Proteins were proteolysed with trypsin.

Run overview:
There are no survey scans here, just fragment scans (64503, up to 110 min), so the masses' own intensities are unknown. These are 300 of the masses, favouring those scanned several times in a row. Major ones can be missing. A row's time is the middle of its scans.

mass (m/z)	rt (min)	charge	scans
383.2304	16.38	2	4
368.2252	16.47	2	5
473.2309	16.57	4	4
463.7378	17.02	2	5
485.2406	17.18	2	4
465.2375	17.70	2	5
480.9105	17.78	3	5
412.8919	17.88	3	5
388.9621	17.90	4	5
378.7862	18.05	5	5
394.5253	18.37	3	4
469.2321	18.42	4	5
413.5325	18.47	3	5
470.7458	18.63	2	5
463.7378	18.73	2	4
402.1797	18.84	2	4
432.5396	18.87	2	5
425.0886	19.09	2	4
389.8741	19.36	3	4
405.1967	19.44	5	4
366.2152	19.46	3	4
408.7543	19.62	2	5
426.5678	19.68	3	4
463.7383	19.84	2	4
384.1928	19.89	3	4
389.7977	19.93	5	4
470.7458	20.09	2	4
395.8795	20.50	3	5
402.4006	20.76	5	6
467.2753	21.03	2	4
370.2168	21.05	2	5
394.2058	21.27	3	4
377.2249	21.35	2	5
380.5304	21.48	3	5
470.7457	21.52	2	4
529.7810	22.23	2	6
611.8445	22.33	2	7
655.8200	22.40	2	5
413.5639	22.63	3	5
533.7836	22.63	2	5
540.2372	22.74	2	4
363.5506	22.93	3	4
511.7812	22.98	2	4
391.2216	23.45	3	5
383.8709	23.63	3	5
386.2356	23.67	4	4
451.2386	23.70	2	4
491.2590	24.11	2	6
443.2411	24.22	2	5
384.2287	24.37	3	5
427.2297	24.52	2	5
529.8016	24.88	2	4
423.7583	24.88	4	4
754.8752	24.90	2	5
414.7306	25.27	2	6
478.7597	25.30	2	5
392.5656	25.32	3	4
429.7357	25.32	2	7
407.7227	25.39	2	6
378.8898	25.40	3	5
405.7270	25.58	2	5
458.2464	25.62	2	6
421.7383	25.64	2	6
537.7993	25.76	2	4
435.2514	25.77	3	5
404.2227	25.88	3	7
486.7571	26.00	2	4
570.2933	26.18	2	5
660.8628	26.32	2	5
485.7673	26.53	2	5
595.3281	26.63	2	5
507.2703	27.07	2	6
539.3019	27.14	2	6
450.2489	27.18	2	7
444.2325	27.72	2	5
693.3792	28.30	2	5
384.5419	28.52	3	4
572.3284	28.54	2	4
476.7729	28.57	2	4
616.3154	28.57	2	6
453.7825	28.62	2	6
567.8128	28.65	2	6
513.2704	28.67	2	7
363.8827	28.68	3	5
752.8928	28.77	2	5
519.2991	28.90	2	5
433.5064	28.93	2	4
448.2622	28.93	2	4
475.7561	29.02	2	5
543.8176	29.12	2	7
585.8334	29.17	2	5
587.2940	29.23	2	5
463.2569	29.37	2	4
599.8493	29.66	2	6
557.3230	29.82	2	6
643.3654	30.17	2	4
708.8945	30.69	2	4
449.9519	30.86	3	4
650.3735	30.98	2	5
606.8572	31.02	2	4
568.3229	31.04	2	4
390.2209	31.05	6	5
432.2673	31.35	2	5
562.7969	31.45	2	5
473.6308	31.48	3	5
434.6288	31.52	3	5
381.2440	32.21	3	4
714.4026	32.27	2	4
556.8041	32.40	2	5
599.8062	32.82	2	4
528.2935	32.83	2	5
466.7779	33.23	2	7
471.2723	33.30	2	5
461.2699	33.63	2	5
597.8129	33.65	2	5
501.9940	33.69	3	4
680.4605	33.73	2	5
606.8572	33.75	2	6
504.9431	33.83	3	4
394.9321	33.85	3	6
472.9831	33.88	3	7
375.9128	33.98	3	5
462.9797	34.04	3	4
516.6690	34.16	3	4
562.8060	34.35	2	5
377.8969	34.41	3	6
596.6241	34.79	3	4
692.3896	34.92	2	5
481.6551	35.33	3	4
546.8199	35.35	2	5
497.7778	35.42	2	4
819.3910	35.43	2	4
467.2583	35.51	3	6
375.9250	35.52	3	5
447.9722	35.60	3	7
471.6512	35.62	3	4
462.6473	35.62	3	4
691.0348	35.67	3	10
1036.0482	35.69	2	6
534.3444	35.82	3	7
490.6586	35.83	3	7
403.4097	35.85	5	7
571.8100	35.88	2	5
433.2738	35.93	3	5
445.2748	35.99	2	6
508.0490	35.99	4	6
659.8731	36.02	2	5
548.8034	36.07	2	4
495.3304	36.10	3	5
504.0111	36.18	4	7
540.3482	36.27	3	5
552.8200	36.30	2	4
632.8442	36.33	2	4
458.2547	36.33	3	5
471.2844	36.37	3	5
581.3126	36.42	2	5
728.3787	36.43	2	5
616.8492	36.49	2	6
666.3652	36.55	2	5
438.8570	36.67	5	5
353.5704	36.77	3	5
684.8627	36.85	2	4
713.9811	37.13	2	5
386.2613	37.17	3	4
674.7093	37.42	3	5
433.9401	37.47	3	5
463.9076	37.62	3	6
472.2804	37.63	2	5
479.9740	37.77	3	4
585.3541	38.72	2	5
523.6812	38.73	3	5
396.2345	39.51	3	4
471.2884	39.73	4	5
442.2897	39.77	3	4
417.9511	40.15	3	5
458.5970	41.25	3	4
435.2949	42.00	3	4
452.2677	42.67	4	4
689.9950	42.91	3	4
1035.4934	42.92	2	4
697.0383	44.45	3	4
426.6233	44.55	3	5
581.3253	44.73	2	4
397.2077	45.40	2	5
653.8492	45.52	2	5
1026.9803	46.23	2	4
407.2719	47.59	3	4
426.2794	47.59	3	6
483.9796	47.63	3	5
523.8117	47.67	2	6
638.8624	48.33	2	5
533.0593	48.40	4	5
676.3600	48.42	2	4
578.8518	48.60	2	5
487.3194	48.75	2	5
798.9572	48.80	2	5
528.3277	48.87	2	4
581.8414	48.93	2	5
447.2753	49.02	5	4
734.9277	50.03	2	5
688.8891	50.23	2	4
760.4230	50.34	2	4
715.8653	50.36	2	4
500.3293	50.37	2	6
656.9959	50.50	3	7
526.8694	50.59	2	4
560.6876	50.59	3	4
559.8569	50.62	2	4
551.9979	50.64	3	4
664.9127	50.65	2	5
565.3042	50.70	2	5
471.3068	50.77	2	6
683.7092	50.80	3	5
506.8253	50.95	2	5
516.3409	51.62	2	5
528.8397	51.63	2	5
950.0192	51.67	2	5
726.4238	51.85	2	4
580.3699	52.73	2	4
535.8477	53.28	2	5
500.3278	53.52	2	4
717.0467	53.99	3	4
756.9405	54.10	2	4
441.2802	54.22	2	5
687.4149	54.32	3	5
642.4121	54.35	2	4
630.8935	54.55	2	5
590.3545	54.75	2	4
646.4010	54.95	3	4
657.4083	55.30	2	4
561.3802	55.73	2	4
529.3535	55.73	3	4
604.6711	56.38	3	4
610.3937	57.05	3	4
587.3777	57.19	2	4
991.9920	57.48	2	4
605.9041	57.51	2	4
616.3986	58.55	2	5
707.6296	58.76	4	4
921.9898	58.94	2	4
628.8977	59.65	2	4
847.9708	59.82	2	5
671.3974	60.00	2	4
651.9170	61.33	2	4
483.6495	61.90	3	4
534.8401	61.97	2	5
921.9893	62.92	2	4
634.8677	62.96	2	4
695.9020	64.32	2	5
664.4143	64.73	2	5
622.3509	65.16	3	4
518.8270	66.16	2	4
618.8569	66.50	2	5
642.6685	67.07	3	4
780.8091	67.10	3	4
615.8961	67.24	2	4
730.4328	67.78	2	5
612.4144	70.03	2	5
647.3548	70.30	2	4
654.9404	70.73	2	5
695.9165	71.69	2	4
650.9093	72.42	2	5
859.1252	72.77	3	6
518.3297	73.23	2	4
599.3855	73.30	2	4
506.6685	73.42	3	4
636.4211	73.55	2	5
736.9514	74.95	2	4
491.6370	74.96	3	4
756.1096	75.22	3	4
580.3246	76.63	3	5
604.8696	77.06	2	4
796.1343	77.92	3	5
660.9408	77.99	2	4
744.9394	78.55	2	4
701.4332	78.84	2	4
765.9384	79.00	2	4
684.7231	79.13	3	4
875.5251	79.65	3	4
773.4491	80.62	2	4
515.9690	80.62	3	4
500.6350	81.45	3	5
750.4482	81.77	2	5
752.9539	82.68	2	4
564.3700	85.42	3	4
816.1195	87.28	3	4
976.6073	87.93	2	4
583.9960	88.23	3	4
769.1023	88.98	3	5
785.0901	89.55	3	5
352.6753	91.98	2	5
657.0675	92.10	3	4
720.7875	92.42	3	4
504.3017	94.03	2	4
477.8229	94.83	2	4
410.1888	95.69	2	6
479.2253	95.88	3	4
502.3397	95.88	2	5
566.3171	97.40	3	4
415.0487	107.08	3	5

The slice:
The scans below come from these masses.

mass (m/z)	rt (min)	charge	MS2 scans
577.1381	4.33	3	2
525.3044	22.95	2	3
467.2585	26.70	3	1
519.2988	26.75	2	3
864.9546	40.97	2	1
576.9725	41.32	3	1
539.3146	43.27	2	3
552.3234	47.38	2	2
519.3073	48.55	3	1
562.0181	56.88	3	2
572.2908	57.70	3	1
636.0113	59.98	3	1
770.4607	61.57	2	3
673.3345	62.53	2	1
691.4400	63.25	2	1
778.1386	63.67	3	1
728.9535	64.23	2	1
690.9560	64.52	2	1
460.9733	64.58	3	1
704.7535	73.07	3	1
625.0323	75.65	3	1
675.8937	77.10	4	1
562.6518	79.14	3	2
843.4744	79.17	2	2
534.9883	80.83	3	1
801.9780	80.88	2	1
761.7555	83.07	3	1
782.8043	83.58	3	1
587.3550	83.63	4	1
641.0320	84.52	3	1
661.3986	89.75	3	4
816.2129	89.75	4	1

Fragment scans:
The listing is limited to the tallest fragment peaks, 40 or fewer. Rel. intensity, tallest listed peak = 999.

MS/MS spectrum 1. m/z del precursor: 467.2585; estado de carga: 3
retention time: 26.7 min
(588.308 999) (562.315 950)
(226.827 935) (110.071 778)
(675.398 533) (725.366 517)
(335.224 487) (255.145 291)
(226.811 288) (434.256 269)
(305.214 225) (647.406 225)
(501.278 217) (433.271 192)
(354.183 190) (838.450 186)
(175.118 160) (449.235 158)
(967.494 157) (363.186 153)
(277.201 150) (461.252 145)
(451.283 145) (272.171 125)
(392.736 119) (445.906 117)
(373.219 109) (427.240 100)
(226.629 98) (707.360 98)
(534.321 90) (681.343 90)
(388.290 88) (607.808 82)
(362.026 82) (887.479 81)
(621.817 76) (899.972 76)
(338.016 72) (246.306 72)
Peptide call: [+304.2071]-QQ[+0.9840]LHSQTPR
Confidence: 85%
Alternatives: [+304.2071]-Q[+0.9840]QLHSQTPR (15%)
Too few site-determining ions to place the modification firmly.
Assigned peaks (first sequence):
175.118	y(1)
272.171	y(2)
373.219	y(3)
501.278	y(4)
588.308	y(5)
725.366	y(6)
363.186	y(6) 2+
838.450	y(7)
967.494	y(8)
433.271	b(1)
562.315	b(2)
675.398	b(3)
255.145	y(2)-NH3
707.360	y(6)-H2O
354.183	y(6)-H2O 2+
534.321	a(2)
647.406	a(3)
461.252	p-H2O 3+
110.071	immonium H
305.214	whole tag

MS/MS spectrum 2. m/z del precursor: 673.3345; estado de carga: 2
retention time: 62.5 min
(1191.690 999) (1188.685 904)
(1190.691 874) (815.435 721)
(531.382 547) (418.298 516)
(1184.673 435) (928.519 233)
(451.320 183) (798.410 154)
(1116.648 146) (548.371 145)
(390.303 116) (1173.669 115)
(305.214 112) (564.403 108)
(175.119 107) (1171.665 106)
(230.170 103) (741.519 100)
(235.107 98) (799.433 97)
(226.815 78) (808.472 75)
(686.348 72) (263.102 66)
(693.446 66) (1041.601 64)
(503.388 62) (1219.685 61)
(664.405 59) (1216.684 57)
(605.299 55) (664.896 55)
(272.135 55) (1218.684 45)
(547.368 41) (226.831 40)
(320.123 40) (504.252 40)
Peptide call: DFGSMDELK[+304.2071]
Confidence: 90%
Alternatives: none found
Assigned peaks:
451.320	y(1)
564.403	y(2)
693.446	y(3)
808.472	y(4)
263.102	b(2)
320.123	b(3)
235.107	a(2)
305.214	whole tag

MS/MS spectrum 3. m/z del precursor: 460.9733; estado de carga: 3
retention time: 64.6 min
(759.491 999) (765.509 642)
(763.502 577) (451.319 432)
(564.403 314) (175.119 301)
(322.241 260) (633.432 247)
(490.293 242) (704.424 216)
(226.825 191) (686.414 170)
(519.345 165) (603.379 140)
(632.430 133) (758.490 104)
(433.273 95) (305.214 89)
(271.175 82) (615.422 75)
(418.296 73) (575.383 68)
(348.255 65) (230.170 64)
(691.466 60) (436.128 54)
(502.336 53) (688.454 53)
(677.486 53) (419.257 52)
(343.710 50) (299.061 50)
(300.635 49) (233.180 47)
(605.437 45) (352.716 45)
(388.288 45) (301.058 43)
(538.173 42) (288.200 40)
Peptide call: [+304.2071]-QGITIIK[+304.2071]
Confidence: 85%
Alternatives: [+304.2071]-QGITILK[+304.2071] (15%)
The sequence fits with Ile and with Leu.
Assigned peaks (first sequence):
451.319	y(1)
564.403	y(2)
677.486	y(3)
433.273	b(1)
490.293	b(2)
603.379	b(3)
704.424	b(4)
686.414	b(4)-H2O
575.383	a(3)
305.214	whole tag

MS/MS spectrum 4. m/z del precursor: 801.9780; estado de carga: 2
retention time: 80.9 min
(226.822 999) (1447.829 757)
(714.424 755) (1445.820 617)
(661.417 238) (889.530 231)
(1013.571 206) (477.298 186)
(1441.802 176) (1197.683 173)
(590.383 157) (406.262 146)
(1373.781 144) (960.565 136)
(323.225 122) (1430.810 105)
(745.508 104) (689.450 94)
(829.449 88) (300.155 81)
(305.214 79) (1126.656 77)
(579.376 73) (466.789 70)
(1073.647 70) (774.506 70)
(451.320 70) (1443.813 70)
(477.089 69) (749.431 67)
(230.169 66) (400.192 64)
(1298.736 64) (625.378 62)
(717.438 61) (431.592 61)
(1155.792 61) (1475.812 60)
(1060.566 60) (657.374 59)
Peptide call: [+304.2071]-TALAIDAIINQR
Confidence: 99%
Alternatives: none found
Assigned peaks:
714.424	y(6)
829.449	y(7)
1013.571	y(9)
1126.656	y(10)
1197.683	y(11)
406.262	b(1)
477.298	b(2)
590.383	b(3)
661.417	b(4)
774.506	b(5)
889.530	b(6)
960.565	b(7)
1073.647	b(8)
400.192	y(3)-NH3
300.155	int AID
305.214	whole tag

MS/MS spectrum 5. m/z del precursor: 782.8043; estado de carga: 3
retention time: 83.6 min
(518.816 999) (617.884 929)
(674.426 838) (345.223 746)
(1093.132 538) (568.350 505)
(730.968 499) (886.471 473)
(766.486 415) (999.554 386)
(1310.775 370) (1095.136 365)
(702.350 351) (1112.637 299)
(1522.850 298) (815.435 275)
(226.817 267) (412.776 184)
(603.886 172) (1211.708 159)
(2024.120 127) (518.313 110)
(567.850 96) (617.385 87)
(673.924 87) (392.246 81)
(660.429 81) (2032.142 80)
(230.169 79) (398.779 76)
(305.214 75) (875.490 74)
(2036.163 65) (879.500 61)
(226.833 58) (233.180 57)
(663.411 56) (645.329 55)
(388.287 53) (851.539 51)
Peptide call: [+304.2071]-SK[+304.2071]PDVVLLALGANDGLR
Confidence: 99%
Alternatives: none found
Assigned peaks:
345.223	y(3)
645.329	y(6)
702.350	y(7)
815.435	y(8)
886.471	y(9)
999.554	y(10)
1112.637	y(11)
1211.708	y(12)
1310.775	y(13)
1522.850	y(15)
392.246	b(1)
412.776	b(2) 2+
518.816	b(4) 2+
568.350	b(5) 2+
617.884	b(6) 2+
674.426	b(7) 2+
730.968	b(8) 2+
766.486	b(9) 2+
851.539	b(11) 2+
305.214	whole tag

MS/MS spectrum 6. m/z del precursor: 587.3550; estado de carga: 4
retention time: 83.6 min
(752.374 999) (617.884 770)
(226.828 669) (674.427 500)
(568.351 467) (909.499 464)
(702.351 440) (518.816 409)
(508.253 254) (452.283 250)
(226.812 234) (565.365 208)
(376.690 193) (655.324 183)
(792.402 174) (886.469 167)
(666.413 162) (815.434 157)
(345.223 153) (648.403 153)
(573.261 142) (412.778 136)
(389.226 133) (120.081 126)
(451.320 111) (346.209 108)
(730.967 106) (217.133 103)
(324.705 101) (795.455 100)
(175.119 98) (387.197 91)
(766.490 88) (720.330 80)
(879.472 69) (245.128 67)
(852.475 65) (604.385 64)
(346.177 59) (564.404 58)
The same neutral mass as scan 5, at another charge and at about the same time. Recurring here: that scan's b(6) 2+, b(7) 2+, b(8) 2+, b(9) 2+, y(3), y(7), y(8) and y(9).
Peptide call: [+304.2071]-SK[+304.2071]PDVVLLALGANDGLR
Confidence: 99%
Alternatives: none found
Assigned peaks:
175.119	y(1)
345.223	y(3)
702.351	y(7)
815.434	y(8)
886.469	y(9)
412.778	b(2) 2+
518.816	b(4) 2+
568.351	b(5) 2+
617.884	b(6) 2+
674.427	b(7) 2+
730.967	b(8) 2+
766.490	b(9) 2+
Probably co-isolated: [+304.2071]-FLTEGGVPFTMTR, charge 3, m/z 587.32; its peaks: y(4) 508.253, b(2) 565.365, y(5) 655.324, b(3) 666.413, y(6) 752.374, b(4) 795.455, b(5) 852.475, b(6) 909.499

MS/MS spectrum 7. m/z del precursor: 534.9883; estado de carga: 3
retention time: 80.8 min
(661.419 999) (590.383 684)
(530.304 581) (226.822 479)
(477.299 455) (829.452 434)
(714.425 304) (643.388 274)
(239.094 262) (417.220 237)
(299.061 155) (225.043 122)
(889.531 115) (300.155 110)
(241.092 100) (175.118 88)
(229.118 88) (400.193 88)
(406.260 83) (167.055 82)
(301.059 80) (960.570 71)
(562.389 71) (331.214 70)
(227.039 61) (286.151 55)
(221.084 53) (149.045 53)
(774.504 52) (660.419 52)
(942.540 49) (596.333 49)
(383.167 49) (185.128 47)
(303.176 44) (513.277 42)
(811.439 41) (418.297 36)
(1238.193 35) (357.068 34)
Same neutral mass as scan 4, in a different charge state and at about the same time. The peaks in common include that scan's b(2), b(3), b(4), b(5), b(6), b(7), y(6) and y(7).
Peptide call: [+304.2071]-TALAIDAIINQR
Confidence: 99%
Alternatives: none found
Assigned peaks:
175.118	y(1)
303.176	y(2)
417.220	y(3)
530.304	y(4)
643.388	y(5)
714.425	y(6)
829.452	y(7)
942.540	y(8)
406.260	b(1)
477.299	b(2)
590.383	b(3)
661.419	b(4)
774.504	b(5)
889.531	b(6)
960.570	b(7)
286.151	y(2)-NH3
400.193	y(3)-NH3
513.277	y(4)-NH3
811.439	y(7)-H2O
562.389	a(3)
185.128	int AL
229.118	int ID
300.155	int AID

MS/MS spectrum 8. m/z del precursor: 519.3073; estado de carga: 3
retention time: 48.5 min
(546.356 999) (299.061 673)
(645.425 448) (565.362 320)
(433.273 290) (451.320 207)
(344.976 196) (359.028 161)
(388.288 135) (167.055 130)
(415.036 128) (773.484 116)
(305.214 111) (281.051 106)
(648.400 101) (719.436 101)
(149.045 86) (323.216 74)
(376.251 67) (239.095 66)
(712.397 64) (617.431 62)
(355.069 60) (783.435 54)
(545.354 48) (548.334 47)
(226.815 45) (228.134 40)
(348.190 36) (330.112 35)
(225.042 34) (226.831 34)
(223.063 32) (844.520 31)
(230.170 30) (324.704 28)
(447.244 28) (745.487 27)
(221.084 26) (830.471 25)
Peptide call: [+304.2071]-AGLVQAM[+15.9949]NK[+304.2071]
Confidence: 99%
Alternatives: none found
Assigned peaks:
451.320	y(1)
565.362	y(2)
712.397	y(3)
783.435	y(4)
376.251	b(1)
433.273	b(2)
546.356	b(3)
645.425	b(4)
773.484	b(5)
844.520	b(6)
548.334	y(2)-NH3
648.400	y(3)-CH4SO
348.190	y(3)-NH3 2+
719.436	y(4)-CH4SO
617.431	a(4)
745.487	a(5)
228.134	int VQ
305.214	whole tag

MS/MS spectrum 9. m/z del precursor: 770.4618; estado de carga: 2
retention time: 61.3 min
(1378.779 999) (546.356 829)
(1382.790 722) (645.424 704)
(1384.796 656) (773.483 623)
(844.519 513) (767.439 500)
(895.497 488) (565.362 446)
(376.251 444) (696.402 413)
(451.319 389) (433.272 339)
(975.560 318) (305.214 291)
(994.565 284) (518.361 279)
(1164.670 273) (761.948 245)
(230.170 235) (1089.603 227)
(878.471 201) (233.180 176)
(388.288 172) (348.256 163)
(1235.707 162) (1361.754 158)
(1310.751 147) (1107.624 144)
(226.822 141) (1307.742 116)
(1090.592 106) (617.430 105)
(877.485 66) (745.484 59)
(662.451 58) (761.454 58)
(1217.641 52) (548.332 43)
Compared with scan 8, this peptide measures about 15.99 Da lighter. The peaks in common include scan 8's b(1), b(2), b(3), b(4), b(5), b(6), y(1) and y(2). Moved by the same mass: that scan's y(3) to 696.402, y(4) to 767.439.
Peptide call: [+304.2071]-AGLVQAMNK[+304.2071]
Confidence: 99%
Alternatives: none found
Assigned peaks:
451.319	y(1)
565.362	y(2)
696.402	y(3)
767.439	y(4)
895.497	y(5)
994.565	y(6)
1164.670	y(8)
376.251	b(1)
433.272	b(2)
546.356	b(3)
645.424	b(4)
773.483	b(5)
844.519	b(6)
975.560	b(7)
1089.603	b(8)
548.332	y(2)-NH3
878.471	y(5)-NH3
348.256	a(1)
518.361	a(3)
617.430	a(4)
745.484	a(5)
761.454	p-H2O 2+
761.948	p-NH3 2+
305.214	whole tag

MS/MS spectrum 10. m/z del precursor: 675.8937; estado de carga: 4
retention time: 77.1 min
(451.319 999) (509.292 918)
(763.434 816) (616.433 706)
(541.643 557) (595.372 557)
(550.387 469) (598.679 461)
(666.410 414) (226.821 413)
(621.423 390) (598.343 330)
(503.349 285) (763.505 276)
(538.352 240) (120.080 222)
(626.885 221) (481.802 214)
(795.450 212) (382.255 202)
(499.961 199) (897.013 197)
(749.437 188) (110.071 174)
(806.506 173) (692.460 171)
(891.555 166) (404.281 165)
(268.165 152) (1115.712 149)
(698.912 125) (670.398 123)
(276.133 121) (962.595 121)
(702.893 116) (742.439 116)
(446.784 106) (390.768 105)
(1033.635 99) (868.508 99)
Peptide call: [+304.2071]-RVIESLIHSGEPLGLEAGSK[+304.2071]
Confidence: 99%
Alternatives: none found
Assigned peaks:
451.319	y(1)
538.352	y(2)
595.372	y(3)
666.410	y(4)
795.450	y(5)
1115.712	b(7)
626.885	b(8) 2+
670.398	b(9) 2+
698.912	b(10) 2+
763.434	b(11) 2+
509.292	b(11) 3+
541.643	b(12) 3+
868.508	b(13) 2+
897.013	b(14) 2+
598.343	b(14) 3+
268.165	int PLG
110.071	immonium H
598.679	b(14) 3+ iso1

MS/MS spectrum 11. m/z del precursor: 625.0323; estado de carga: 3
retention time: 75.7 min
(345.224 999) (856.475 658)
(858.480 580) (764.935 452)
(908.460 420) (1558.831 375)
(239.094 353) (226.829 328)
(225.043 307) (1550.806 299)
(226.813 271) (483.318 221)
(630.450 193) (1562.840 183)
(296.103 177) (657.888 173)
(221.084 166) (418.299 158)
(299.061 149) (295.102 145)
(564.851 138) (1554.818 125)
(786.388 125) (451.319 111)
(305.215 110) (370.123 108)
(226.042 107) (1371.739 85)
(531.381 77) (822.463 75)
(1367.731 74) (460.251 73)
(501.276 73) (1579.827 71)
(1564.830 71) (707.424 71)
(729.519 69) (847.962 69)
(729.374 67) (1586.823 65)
Peptide call: [+304.2071]-LK[+304.2071]DYWVDIGR
Confidence: 99%
Alternatives: none found
Assigned peaks:
345.224	y(3)
460.251	y(4)
908.460	y(7)
418.299	b(1)
483.318	b(3) 2+
564.851	b(4) 2+
657.888	b(5) 2+
707.424	b(6) 2+
764.935	b(7) 2+
305.215	whole tag

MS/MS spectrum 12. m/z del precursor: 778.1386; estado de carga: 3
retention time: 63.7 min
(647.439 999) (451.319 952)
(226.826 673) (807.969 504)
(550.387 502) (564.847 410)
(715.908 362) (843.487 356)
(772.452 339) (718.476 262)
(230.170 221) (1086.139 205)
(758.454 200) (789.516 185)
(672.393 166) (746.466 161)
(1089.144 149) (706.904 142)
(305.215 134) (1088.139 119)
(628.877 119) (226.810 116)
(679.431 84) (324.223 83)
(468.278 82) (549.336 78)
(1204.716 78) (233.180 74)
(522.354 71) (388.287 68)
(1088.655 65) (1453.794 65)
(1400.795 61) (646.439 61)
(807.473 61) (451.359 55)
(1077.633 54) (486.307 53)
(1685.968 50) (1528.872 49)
Peptide call: [+304.2071]-YK[+304.2071]LDQSSLAAPVK[+304.2071]
Confidence: 99%
Alternatives: none found
Assigned peaks:
451.319	y(1)
550.387	y(2)
647.439	y(3)
324.223	y(3) 2+
718.476	y(4)
789.516	y(5)
1204.716	y(9)
468.278	b(1)
564.847	b(4) 2+
628.877	b(5) 2+
672.393	b(6) 2+
715.908	b(7) 2+
772.452	b(8) 2+
807.969	b(9) 2+
1685.968	b(10)
843.487	b(10) 2+
706.904	b(7)-H2O 2+
305.215	whole tag

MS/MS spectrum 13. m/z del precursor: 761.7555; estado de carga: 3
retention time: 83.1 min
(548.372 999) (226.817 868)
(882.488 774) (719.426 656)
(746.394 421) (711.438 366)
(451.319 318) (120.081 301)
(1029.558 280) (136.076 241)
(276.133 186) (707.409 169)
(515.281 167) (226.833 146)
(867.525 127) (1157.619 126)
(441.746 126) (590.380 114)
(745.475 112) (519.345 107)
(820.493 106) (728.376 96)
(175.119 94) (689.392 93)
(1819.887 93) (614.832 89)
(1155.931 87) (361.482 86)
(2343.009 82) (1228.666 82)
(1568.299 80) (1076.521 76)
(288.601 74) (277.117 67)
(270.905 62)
Peptide call: [+304.2071]-TIAEYFQATSGVYPK[+304.2071]
Confidence: 99%
Alternatives: none found
Assigned peaks:
451.319	y(1)
548.372	y(2)
711.438	y(3)
867.525	y(5)
519.345	b(2)
590.380	b(3)
719.426	b(4)
882.488	b(5)
1029.558	b(6)
1157.619	b(7)
276.133	int FQ
120.081	immonium F
136.076	immonium Y

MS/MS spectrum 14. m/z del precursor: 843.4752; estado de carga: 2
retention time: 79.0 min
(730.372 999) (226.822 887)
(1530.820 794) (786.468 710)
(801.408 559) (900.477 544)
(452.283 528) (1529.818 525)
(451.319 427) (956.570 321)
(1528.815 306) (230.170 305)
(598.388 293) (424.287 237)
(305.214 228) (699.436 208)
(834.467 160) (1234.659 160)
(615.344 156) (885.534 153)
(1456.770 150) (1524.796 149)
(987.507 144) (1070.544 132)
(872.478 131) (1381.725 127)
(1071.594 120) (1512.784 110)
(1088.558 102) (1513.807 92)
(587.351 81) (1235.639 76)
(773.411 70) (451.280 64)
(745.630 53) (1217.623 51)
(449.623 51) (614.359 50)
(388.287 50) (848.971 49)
Peptide call: [+304.2071]-FYDAVSTFK[+304.2071]
Confidence: 99%
Alternatives: none found
Assigned peaks:
451.319	y(1)
598.388	y(2)
699.436	y(3)
786.468	y(4)
885.534	y(5)
956.570	y(6)
1071.594	y(7)
1234.659	y(8)
452.283	b(1)
615.344	b(2)
730.372	b(3)
801.408	b(4)
900.477	b(5)
987.507	b(6)
1088.558	b(7)
1070.544	b(7)-H2O
1217.623	b(8)-H2O
424.287	a(1)
587.351	a(2)
773.411	a(4)
872.478	a(5)
834.467	p-H2O 2+
305.214	whole tag

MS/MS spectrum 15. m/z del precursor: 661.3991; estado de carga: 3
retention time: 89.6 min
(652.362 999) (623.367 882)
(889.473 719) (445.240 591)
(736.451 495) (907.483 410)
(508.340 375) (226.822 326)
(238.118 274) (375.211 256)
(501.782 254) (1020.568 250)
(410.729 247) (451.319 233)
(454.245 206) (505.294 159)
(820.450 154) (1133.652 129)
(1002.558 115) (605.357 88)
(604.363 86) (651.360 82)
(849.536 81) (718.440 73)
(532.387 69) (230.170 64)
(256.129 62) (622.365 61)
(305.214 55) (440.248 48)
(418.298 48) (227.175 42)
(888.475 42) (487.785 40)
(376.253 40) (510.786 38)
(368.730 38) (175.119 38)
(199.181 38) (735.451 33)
Peptide call: [+304.2071]-AEFPASLLILN[+0.9840]GK[+304.2071]
Confidence: 99%
Alternatives: none found
Assigned peaks:
451.319	y(1)
508.340	y(2)
623.367	y(3)
736.451	y(4)
368.730	y(4) 2+
849.536	y(5)
376.253	b(1)
505.294	b(2)
652.362	b(3)
820.450	b(5)
907.483	b(6)
1020.568	b(7)
1133.652	b(8)
605.357	y(3)-H2O
718.440	y(4)-H2O
889.473	b(6)-H2O
1002.558	b(7)-H2O
199.181	int LL-CO
227.175	int LL
238.118	int PAS-H2O
256.129	int PAS
305.214	whole tag

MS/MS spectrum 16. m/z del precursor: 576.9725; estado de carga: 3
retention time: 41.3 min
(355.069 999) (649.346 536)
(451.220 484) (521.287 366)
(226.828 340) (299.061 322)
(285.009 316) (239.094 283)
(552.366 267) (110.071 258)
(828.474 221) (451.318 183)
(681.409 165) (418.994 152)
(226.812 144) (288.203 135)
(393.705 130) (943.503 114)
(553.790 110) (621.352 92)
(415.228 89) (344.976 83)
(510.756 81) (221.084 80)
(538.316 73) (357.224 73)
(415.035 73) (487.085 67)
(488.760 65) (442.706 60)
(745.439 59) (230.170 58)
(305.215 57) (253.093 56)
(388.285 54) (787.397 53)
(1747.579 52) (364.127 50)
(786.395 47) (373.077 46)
Peptide call: [+304.2071]-TDQHDFETK[+304.2071]
Confidence: 99%
Alternatives: none found
Assigned peaks:
451.318	y(1)
552.366	y(2)
681.409	y(3)
828.474	y(4)
943.503	y(5)
521.287	b(2)
649.346	b(3)
393.705	b(4) 2+
451.220	b(5) 2+
442.706	b(5)-NH3 2+
621.352	a(3)
253.093	int HD
110.071	immonium H
305.215	whole tag

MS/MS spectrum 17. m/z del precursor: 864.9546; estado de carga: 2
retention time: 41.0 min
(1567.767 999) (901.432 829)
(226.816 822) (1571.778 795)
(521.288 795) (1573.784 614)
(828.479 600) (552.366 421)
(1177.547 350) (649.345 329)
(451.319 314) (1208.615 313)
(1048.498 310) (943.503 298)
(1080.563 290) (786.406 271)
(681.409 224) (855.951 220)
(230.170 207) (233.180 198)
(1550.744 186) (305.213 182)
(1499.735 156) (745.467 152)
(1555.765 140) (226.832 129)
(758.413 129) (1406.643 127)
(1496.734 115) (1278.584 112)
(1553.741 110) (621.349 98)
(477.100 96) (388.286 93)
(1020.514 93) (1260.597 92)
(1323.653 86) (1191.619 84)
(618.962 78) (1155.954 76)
The same neutral mass as scan 16, at another charge and at about the same time. Shared peaks include that scan's b(2), b(3), y(1), y(2), y(3), y(4) and y(5).
Peptide call: [+304.2071]-TDQHDFETK[+304.2071]
Confidence: 99%
Alternatives: none found
Assigned peaks:
451.319	y(1)
552.366	y(2)
681.409	y(3)
828.479	y(4)
943.503	y(5)
1080.563	y(6)
1208.615	y(7)
1323.653	y(8)
521.288	b(2)
649.345	b(3)
786.406	b(4)
901.432	b(5)
1048.498	b(6)
1177.547	b(7)
1278.584	b(8)
621.349	a(3)
758.413	a(4)
855.951	p-H2O 2+
305.213	whole tag

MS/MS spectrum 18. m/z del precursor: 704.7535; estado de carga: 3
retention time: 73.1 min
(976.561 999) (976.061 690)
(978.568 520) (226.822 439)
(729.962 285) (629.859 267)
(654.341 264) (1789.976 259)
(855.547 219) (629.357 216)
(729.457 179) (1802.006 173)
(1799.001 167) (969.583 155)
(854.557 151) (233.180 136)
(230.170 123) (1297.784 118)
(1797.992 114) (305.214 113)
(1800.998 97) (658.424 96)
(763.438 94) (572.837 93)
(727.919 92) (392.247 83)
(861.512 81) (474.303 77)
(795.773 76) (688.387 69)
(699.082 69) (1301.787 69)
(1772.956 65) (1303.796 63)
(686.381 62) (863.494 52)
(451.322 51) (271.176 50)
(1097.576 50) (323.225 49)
Peptide call: [+304.2071]-SFDGK[+304.2071]NPVALSVLR via the M+1 peak
Confidence: 85%
Alternatives: none found
Assigned peaks:
474.303	y(4)
658.424	y(6)
729.457	y(11) 2+
392.247	b(1)
654.341	b(3)
629.357	b(6) 2+
271.176	y(2)-NH3
305.214	whole tag
629.859	b(6) 2+ iso1
729.962	y(11) 2+ iso1

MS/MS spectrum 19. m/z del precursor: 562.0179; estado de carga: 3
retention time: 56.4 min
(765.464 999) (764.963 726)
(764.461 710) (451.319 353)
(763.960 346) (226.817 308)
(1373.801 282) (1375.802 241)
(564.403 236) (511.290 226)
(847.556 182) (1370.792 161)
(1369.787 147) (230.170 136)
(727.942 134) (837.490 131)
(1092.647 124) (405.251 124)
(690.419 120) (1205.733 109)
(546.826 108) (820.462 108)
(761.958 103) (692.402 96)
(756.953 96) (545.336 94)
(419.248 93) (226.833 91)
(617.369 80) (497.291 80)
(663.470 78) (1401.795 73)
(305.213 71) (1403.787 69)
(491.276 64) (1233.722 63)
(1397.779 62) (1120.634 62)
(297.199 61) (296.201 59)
Peptide call: [+304.2071]-RTFQPSVLK[+304.2071]
Confidence: 99%
Alternatives: none found
Assigned peaks:
451.319	y(1)
564.403	y(2)
663.470	y(3)
847.556	y(5)
837.490	b(4)
419.248	b(4) 2+
511.290	b(6) 2+
1120.634	b(7)
1233.722	b(8)
617.369	b(8) 2+
545.336	b(2)-NH3
692.402	b(3)-NH3
820.462	b(4)-NH3
1092.647	a(7)
1205.733	a(8)
305.213	whole tag

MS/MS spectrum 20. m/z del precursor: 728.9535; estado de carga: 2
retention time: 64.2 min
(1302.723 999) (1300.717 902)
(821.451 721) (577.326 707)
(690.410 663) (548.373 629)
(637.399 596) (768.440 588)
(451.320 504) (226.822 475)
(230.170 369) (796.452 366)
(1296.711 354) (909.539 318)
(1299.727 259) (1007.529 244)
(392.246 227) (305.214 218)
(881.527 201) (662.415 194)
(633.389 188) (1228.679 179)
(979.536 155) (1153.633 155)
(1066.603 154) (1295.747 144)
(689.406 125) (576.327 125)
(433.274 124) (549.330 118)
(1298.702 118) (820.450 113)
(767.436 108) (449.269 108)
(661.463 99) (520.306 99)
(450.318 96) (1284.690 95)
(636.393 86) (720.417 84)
Peptide call: [+304.2071]-QSLYLPK[+304.2071]
Confidence: 99%
Alternatives: none found
Assigned peaks:
451.320	y(1)
548.373	y(2)
661.463	y(3)
433.274	b(1)
520.306	b(2)
633.389	b(3)
796.452	b(4)
909.539	b(5)
305.214	whole tag
Probably co-isolated: [+304.2071]-SGQIMWK[+304.2071], charge 2, m/z 729.42; its peaks: b(2) 449.269, b(3) 577.326, y(2) 637.399, b(4) 690.410, y(3) 768.440, b(5) 821.451, y(4) 881.527, b(6) 1007.529, y(6) 1066.603

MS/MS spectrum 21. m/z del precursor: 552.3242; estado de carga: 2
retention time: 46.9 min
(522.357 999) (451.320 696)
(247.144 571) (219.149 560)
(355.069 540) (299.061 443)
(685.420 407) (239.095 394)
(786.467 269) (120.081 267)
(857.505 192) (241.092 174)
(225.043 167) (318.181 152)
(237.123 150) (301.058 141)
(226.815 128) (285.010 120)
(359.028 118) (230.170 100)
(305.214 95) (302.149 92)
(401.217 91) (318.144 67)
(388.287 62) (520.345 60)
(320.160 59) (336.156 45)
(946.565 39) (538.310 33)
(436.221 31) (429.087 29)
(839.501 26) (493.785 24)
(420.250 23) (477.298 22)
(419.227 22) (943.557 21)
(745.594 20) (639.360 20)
Peptide call: VFATYAK[+304.2071]
Confidence: 98%
Alternatives: none found
Assigned peaks:
451.320	y(1)
522.357	y(2)
685.420	y(3)
786.467	y(4)
857.505	y(5)
247.144	b(2)
318.181	b(3)
419.227	b(4)
839.501	y(5)-H2O
420.250	y(5)-H2O 2+
493.785	y(6)-H2O 2+
401.217	b(4)-H2O
219.149	a(2)
302.149	int FAT-H2O
318.144	int ATY-H2O
320.160	int FAT
336.156	int ATY
120.081	immonium F
305.214	whole tag

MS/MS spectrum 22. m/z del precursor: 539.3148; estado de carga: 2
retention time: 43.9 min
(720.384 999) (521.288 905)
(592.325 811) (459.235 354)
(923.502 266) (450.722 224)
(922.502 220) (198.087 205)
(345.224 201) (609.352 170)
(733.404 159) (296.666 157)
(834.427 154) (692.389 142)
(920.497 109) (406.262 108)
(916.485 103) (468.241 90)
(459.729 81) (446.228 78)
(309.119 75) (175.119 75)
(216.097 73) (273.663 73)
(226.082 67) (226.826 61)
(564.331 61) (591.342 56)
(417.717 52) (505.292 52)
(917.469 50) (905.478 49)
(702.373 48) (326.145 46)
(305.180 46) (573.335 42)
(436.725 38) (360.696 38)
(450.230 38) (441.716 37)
Peptide call: [+304.2071]-AEIDVAR
Confidence: 90%
Alternatives: none found
Assigned peaks:
175.119	y(1)
345.224	y(3)
573.335	y(5)
702.373	y(6)
505.292	b(2)
733.404	b(4)

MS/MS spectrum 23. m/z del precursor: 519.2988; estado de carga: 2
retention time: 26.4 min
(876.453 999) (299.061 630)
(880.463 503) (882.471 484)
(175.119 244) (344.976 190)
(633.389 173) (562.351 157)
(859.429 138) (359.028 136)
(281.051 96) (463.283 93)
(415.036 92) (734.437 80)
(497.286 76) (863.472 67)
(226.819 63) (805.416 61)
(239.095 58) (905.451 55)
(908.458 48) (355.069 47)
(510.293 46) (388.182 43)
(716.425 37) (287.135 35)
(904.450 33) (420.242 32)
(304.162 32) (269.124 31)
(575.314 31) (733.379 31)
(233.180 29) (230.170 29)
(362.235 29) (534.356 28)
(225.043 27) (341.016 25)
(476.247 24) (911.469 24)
Peptide call: [+304.2071]-GTVATER
Confidence: 99%
Alternatives: none found
Assigned peaks:
175.119	y(1)
304.162	y(2)
476.247	y(4)
575.314	y(5)
362.235	b(1)
463.283	b(2)
562.351	b(3)
633.389	b(4)
734.437	b(5)
863.472	b(6)
287.135	y(2)-NH3
388.182	y(3)-NH3
716.425	b(5)-H2O
534.356	a(3)
510.293	p-H2O 2+

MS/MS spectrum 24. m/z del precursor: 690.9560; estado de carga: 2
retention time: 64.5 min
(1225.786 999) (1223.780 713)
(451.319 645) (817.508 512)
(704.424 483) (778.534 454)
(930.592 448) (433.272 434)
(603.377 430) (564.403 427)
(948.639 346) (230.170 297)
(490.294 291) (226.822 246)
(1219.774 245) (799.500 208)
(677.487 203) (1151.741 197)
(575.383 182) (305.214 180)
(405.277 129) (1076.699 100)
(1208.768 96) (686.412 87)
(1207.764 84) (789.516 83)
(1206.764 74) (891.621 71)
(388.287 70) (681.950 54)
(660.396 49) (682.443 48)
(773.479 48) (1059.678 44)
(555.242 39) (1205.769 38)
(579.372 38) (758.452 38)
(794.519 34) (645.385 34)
Same neutral mass as scan 3, in a different charge state and at about the same time. The peaks in common include that scan's b(1), b(2), b(3), b(4), y(1), y(2) and y(3).
Peptide call: [+304.2071]-QGITIIK[+304.2071]
Confidence: 85%
Alternatives: [+304.2071]-QGITILK[+304.2071] (15%)
The sequence fits with Ile and with Leu.
Assigned peaks (first sequence):
451.319	y(1)
564.403	y(2)
677.487	y(3)
778.534	y(4)
891.621	y(5)
948.639	y(6)
433.272	b(1)
490.294	b(2)
603.377	b(3)
704.424	b(4)
817.508	b(5)
930.592	b(6)
686.412	b(4)-H2O
799.500	b(5)-H2O
405.277	a(1)
575.383	a(3)
789.516	a(5)
681.950	p-H2O 2+
682.443	p-NH3 2+
305.214	whole tag

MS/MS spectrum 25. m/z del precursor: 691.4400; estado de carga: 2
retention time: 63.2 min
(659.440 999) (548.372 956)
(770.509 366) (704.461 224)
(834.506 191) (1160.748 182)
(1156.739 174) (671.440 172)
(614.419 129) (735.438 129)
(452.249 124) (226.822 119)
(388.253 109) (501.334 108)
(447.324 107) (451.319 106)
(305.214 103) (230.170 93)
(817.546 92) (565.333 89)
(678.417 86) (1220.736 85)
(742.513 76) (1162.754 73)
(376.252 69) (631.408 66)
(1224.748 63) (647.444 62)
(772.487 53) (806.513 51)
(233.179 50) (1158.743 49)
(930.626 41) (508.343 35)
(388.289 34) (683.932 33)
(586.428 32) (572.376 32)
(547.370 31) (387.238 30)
Peptide call: [+304.2071]-M[+15.9949]IIGVPK[+304.2071]
Confidence: 99%
Alternatives: none found
Assigned peaks:
451.319	y(1)
548.372	y(2)
647.444	y(3)
704.461	y(4)
817.546	y(5)
930.626	y(6)
452.249	b(1)
565.333	b(2)
678.417	b(3)
735.438	b(4)
834.506	b(5)
501.334	b(2)-CH4SO
614.419	b(3)-CH4SO
671.440	b(4)-CH4SO
770.509	b(5)-CH4SO
806.513	a(5)
659.440	p-CH4SO 2+
305.214	whole tag

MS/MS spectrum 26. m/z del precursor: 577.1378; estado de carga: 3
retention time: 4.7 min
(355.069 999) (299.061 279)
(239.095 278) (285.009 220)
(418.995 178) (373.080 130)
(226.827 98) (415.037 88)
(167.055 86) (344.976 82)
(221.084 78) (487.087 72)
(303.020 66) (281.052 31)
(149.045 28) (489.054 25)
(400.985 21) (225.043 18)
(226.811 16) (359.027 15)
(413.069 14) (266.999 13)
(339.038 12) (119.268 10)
Peptide call: no reliable match

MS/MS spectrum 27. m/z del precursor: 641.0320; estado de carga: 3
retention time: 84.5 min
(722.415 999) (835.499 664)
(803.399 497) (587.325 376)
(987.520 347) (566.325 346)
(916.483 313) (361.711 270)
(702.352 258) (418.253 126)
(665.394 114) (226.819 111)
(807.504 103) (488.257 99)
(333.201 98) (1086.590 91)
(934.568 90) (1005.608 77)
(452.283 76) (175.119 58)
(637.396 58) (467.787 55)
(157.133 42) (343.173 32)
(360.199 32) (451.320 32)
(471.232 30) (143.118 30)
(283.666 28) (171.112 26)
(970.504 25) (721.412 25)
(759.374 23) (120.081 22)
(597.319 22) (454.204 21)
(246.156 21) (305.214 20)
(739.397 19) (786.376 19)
Peptide call: [+304.2071]-FNVGLVAITDVQNAR
Confidence: 99%
Alternatives: none found
Assigned peaks:
175.119	y(1)
246.156	y(2)
360.199	y(3)
488.257	y(4)
587.325	y(5)
702.352	y(6)
803.399	y(7)
916.483	y(8)
987.520	y(9)
1086.590	y(10)
452.283	b(1)
566.325	b(2)
665.394	b(3)
722.415	b(4)
835.499	b(5)
934.568	b(6)
1005.608	b(7)
343.173	y(3)-NH3
471.232	y(4)-NH3
786.376	y(7)-NH3
637.396	a(3)
807.504	a(5)
143.118	int GL-CO
171.112	int GL
120.081	immonium F
305.214	whole tag

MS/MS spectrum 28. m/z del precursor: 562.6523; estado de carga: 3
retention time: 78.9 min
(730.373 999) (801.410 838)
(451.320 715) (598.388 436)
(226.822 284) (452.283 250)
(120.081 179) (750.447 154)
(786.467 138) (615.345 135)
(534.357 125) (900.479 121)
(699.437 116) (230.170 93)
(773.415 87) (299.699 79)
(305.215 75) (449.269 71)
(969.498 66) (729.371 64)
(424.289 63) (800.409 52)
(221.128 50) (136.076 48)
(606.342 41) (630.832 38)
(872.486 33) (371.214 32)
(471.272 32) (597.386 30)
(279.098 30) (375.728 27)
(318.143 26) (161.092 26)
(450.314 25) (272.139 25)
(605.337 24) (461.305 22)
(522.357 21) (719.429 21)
The same neutral mass as scan 14, in a different charge state and at about the same time. Recurring here: that scan's b(2), b(3), b(4), b(5), y(1), y(2), y(3) and y(4).
Peptide call: [+304.2071]-FYDAVSTFK[+304.2071]
Confidence: 99%
Alternatives: none found
Assigned peaks:
451.320	y(1)
598.388	y(2)
299.699	y(2) 2+
699.437	y(3)
786.467	y(4)
452.283	b(1)
615.345	b(2)
730.373	b(3)
801.410	b(4)
900.479	b(5)
969.498	b(6)-H2O
424.289	a(1)
773.415	a(4)
872.486	a(5)
279.098	int YD
120.081	immonium F
136.076	immonium Y
305.215	whole tag

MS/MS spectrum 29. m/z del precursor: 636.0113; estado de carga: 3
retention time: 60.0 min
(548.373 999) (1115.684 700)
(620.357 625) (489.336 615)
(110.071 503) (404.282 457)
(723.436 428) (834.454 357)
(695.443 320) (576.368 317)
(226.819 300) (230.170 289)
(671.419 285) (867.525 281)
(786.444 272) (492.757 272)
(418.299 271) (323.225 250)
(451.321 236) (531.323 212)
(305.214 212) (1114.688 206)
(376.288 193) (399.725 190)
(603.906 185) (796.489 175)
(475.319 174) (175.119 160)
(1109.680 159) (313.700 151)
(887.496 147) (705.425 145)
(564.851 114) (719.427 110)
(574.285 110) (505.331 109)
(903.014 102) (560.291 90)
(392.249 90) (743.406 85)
Peptide call: [+304.2071]-SLDVDANTN[+0.9840]GQVVIR
Confidence: 98%
Alternatives: none found
Assigned peaks:
175.119	y(1)
671.419	y(6)
786.444	y(7)
887.496	y(8)
392.249	b(1)
505.331	b(2)
620.357	b(3)
719.427	b(4)
834.454	b(5)
492.757	y(9)-NH3 2+
305.214	whole tag

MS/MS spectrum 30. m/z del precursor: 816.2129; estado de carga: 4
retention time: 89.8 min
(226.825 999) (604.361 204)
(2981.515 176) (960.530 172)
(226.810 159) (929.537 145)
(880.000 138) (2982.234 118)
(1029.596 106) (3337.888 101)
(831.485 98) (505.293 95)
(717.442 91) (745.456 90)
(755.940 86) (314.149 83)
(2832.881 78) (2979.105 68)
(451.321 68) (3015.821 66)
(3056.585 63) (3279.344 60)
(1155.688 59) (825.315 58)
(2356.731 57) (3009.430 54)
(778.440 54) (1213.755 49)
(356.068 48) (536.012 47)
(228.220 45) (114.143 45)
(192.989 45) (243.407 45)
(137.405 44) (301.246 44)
Peptide call: [+304.2071]-AEVLNEPFSLVTFDIDHFK[+304.2071]K[+304.2071]
Confidence: 99%
Alternatives: none found
Assigned peaks:
451.321	y(1)
755.940	y(7) 2+
880.000	y(9) 2+
929.537	y(10) 2+
1029.596	y(12) 2+
505.293	b(2)
604.361	b(3)
717.442	b(4)
831.485	b(5)
960.530	b(6)

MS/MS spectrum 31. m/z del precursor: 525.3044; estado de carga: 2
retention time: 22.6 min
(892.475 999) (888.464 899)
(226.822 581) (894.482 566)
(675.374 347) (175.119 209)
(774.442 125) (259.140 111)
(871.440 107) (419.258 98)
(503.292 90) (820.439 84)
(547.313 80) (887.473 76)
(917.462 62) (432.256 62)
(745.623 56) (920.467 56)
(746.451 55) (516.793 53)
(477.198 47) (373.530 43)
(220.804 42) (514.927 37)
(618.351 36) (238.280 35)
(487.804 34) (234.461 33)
Peptide call: [+304.2071]-NQAGVTR
Confidence: 99%
Alternatives: none found
Assigned peaks:
175.119	y(1)
432.256	y(4)
503.292	y(5)
419.258	b(1)
547.313	b(2)
618.351	b(3)
675.374	b(4)
774.442	b(5)
259.140	y(2)-NH3
746.451	a(5)
516.793	p-NH3 2+

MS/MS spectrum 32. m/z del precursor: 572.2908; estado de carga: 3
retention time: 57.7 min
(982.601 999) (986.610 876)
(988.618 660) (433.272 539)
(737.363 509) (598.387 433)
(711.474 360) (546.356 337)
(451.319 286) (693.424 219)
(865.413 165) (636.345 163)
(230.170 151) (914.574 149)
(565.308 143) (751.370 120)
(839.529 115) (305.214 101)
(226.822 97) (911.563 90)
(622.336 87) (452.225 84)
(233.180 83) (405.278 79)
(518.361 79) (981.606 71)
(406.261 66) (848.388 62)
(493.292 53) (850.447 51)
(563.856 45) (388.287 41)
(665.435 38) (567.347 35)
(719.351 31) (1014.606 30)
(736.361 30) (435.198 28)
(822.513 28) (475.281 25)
Peptide call: [+304.2071]-TSEDINDALNYR
Confidence: 99%
Alternatives: none found
Assigned peaks:
452.225	y(3)
565.308	y(4)
636.345	y(5)
751.370	y(6)
865.413	y(7)
406.261	b(1)
493.292	b(2)
622.336	b(3)
737.363	b(4)
850.447	b(5)
435.198	y(3)-NH3
848.388	y(7)-NH3
475.281	b(2)-H2O
719.351	b(4)-H2O
305.214	whole tag

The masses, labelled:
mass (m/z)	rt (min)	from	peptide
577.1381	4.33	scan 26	no label
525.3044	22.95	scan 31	[+304.2071]-NQAGVTR
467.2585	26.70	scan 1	[+304.2071]-QQ[+0.9840]LHSQTPR (site uncertain)
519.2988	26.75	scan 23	[+304.2071]-GTVATER
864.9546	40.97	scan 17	[+304.2071]-TDQHDFETK[+304.2071]
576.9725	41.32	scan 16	[+304.2071]-TDQHDFETK[+304.2071]
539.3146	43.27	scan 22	[+304.2071]-AEIDVAR
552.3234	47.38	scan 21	VFATYAK[+304.2071]
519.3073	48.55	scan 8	[+304.2071]-AGLVQAM[+15.9949]NK[+304.2071]
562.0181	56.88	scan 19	[+304.2071]-RTFQPSVLK[+304.2071]
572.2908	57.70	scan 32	[+304.2071]-TSEDINDALNYR
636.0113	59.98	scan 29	[+304.2071]-SLDVDANTN[+0.9840]GQVVIR
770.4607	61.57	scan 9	[+304.2071]-AGLVQAMNK[+304.2071]
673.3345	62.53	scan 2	DFGSMDELK[+304.2071]
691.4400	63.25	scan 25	[+304.2071]-M[+15.9949]IIGVPK[+304.2071]
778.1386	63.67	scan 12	[+304.2071]-YK[+304.2071]LDQSSLAAPVK[+304.2071]
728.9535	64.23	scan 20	[+304.2071]-QSLYLPK[+304.2071]
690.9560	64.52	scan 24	[+304.2071]-QGITIIK[+304.2071]
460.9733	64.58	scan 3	[+304.2071]-QGITIIK[+304.2071]
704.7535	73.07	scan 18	[+304.2071]-SFDGK[+304.2071]NPVALSVLR via the M+1 peak
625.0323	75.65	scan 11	[+304.2071]-LK[+304.2071]DYWVDIGR
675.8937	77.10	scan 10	[+304.2071]-RVIESLIHSGEPLGLEAGSK[+304.2071]
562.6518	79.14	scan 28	[+304.2071]-FYDAVSTFK[+304.2071]
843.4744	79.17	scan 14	[+304.2071]-FYDAVSTFK[+304.2071]
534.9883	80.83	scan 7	[+304.2071]-TALAIDAIINQR
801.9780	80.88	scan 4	[+304.2071]-TALAIDAIINQR
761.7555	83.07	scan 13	[+304.2071]-TIAEYFQATSGVYPK[+304.2071]
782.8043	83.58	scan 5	[+304.2071]-SK[+304.2071]PDVVLLALGANDGLR
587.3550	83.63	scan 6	[+304.2071]-SK[+304.2071]PDVVLLALGANDGLR
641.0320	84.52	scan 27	[+304.2071]-FNVGLVAITDVQNAR
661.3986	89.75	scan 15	[+304.2071]-AEFPASLLILN[+0.9840]GK[+304.2071]
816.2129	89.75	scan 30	[+304.2071]-AEVLNEPFSLVTFDIDHFK[+304.2071]K[+304.2071]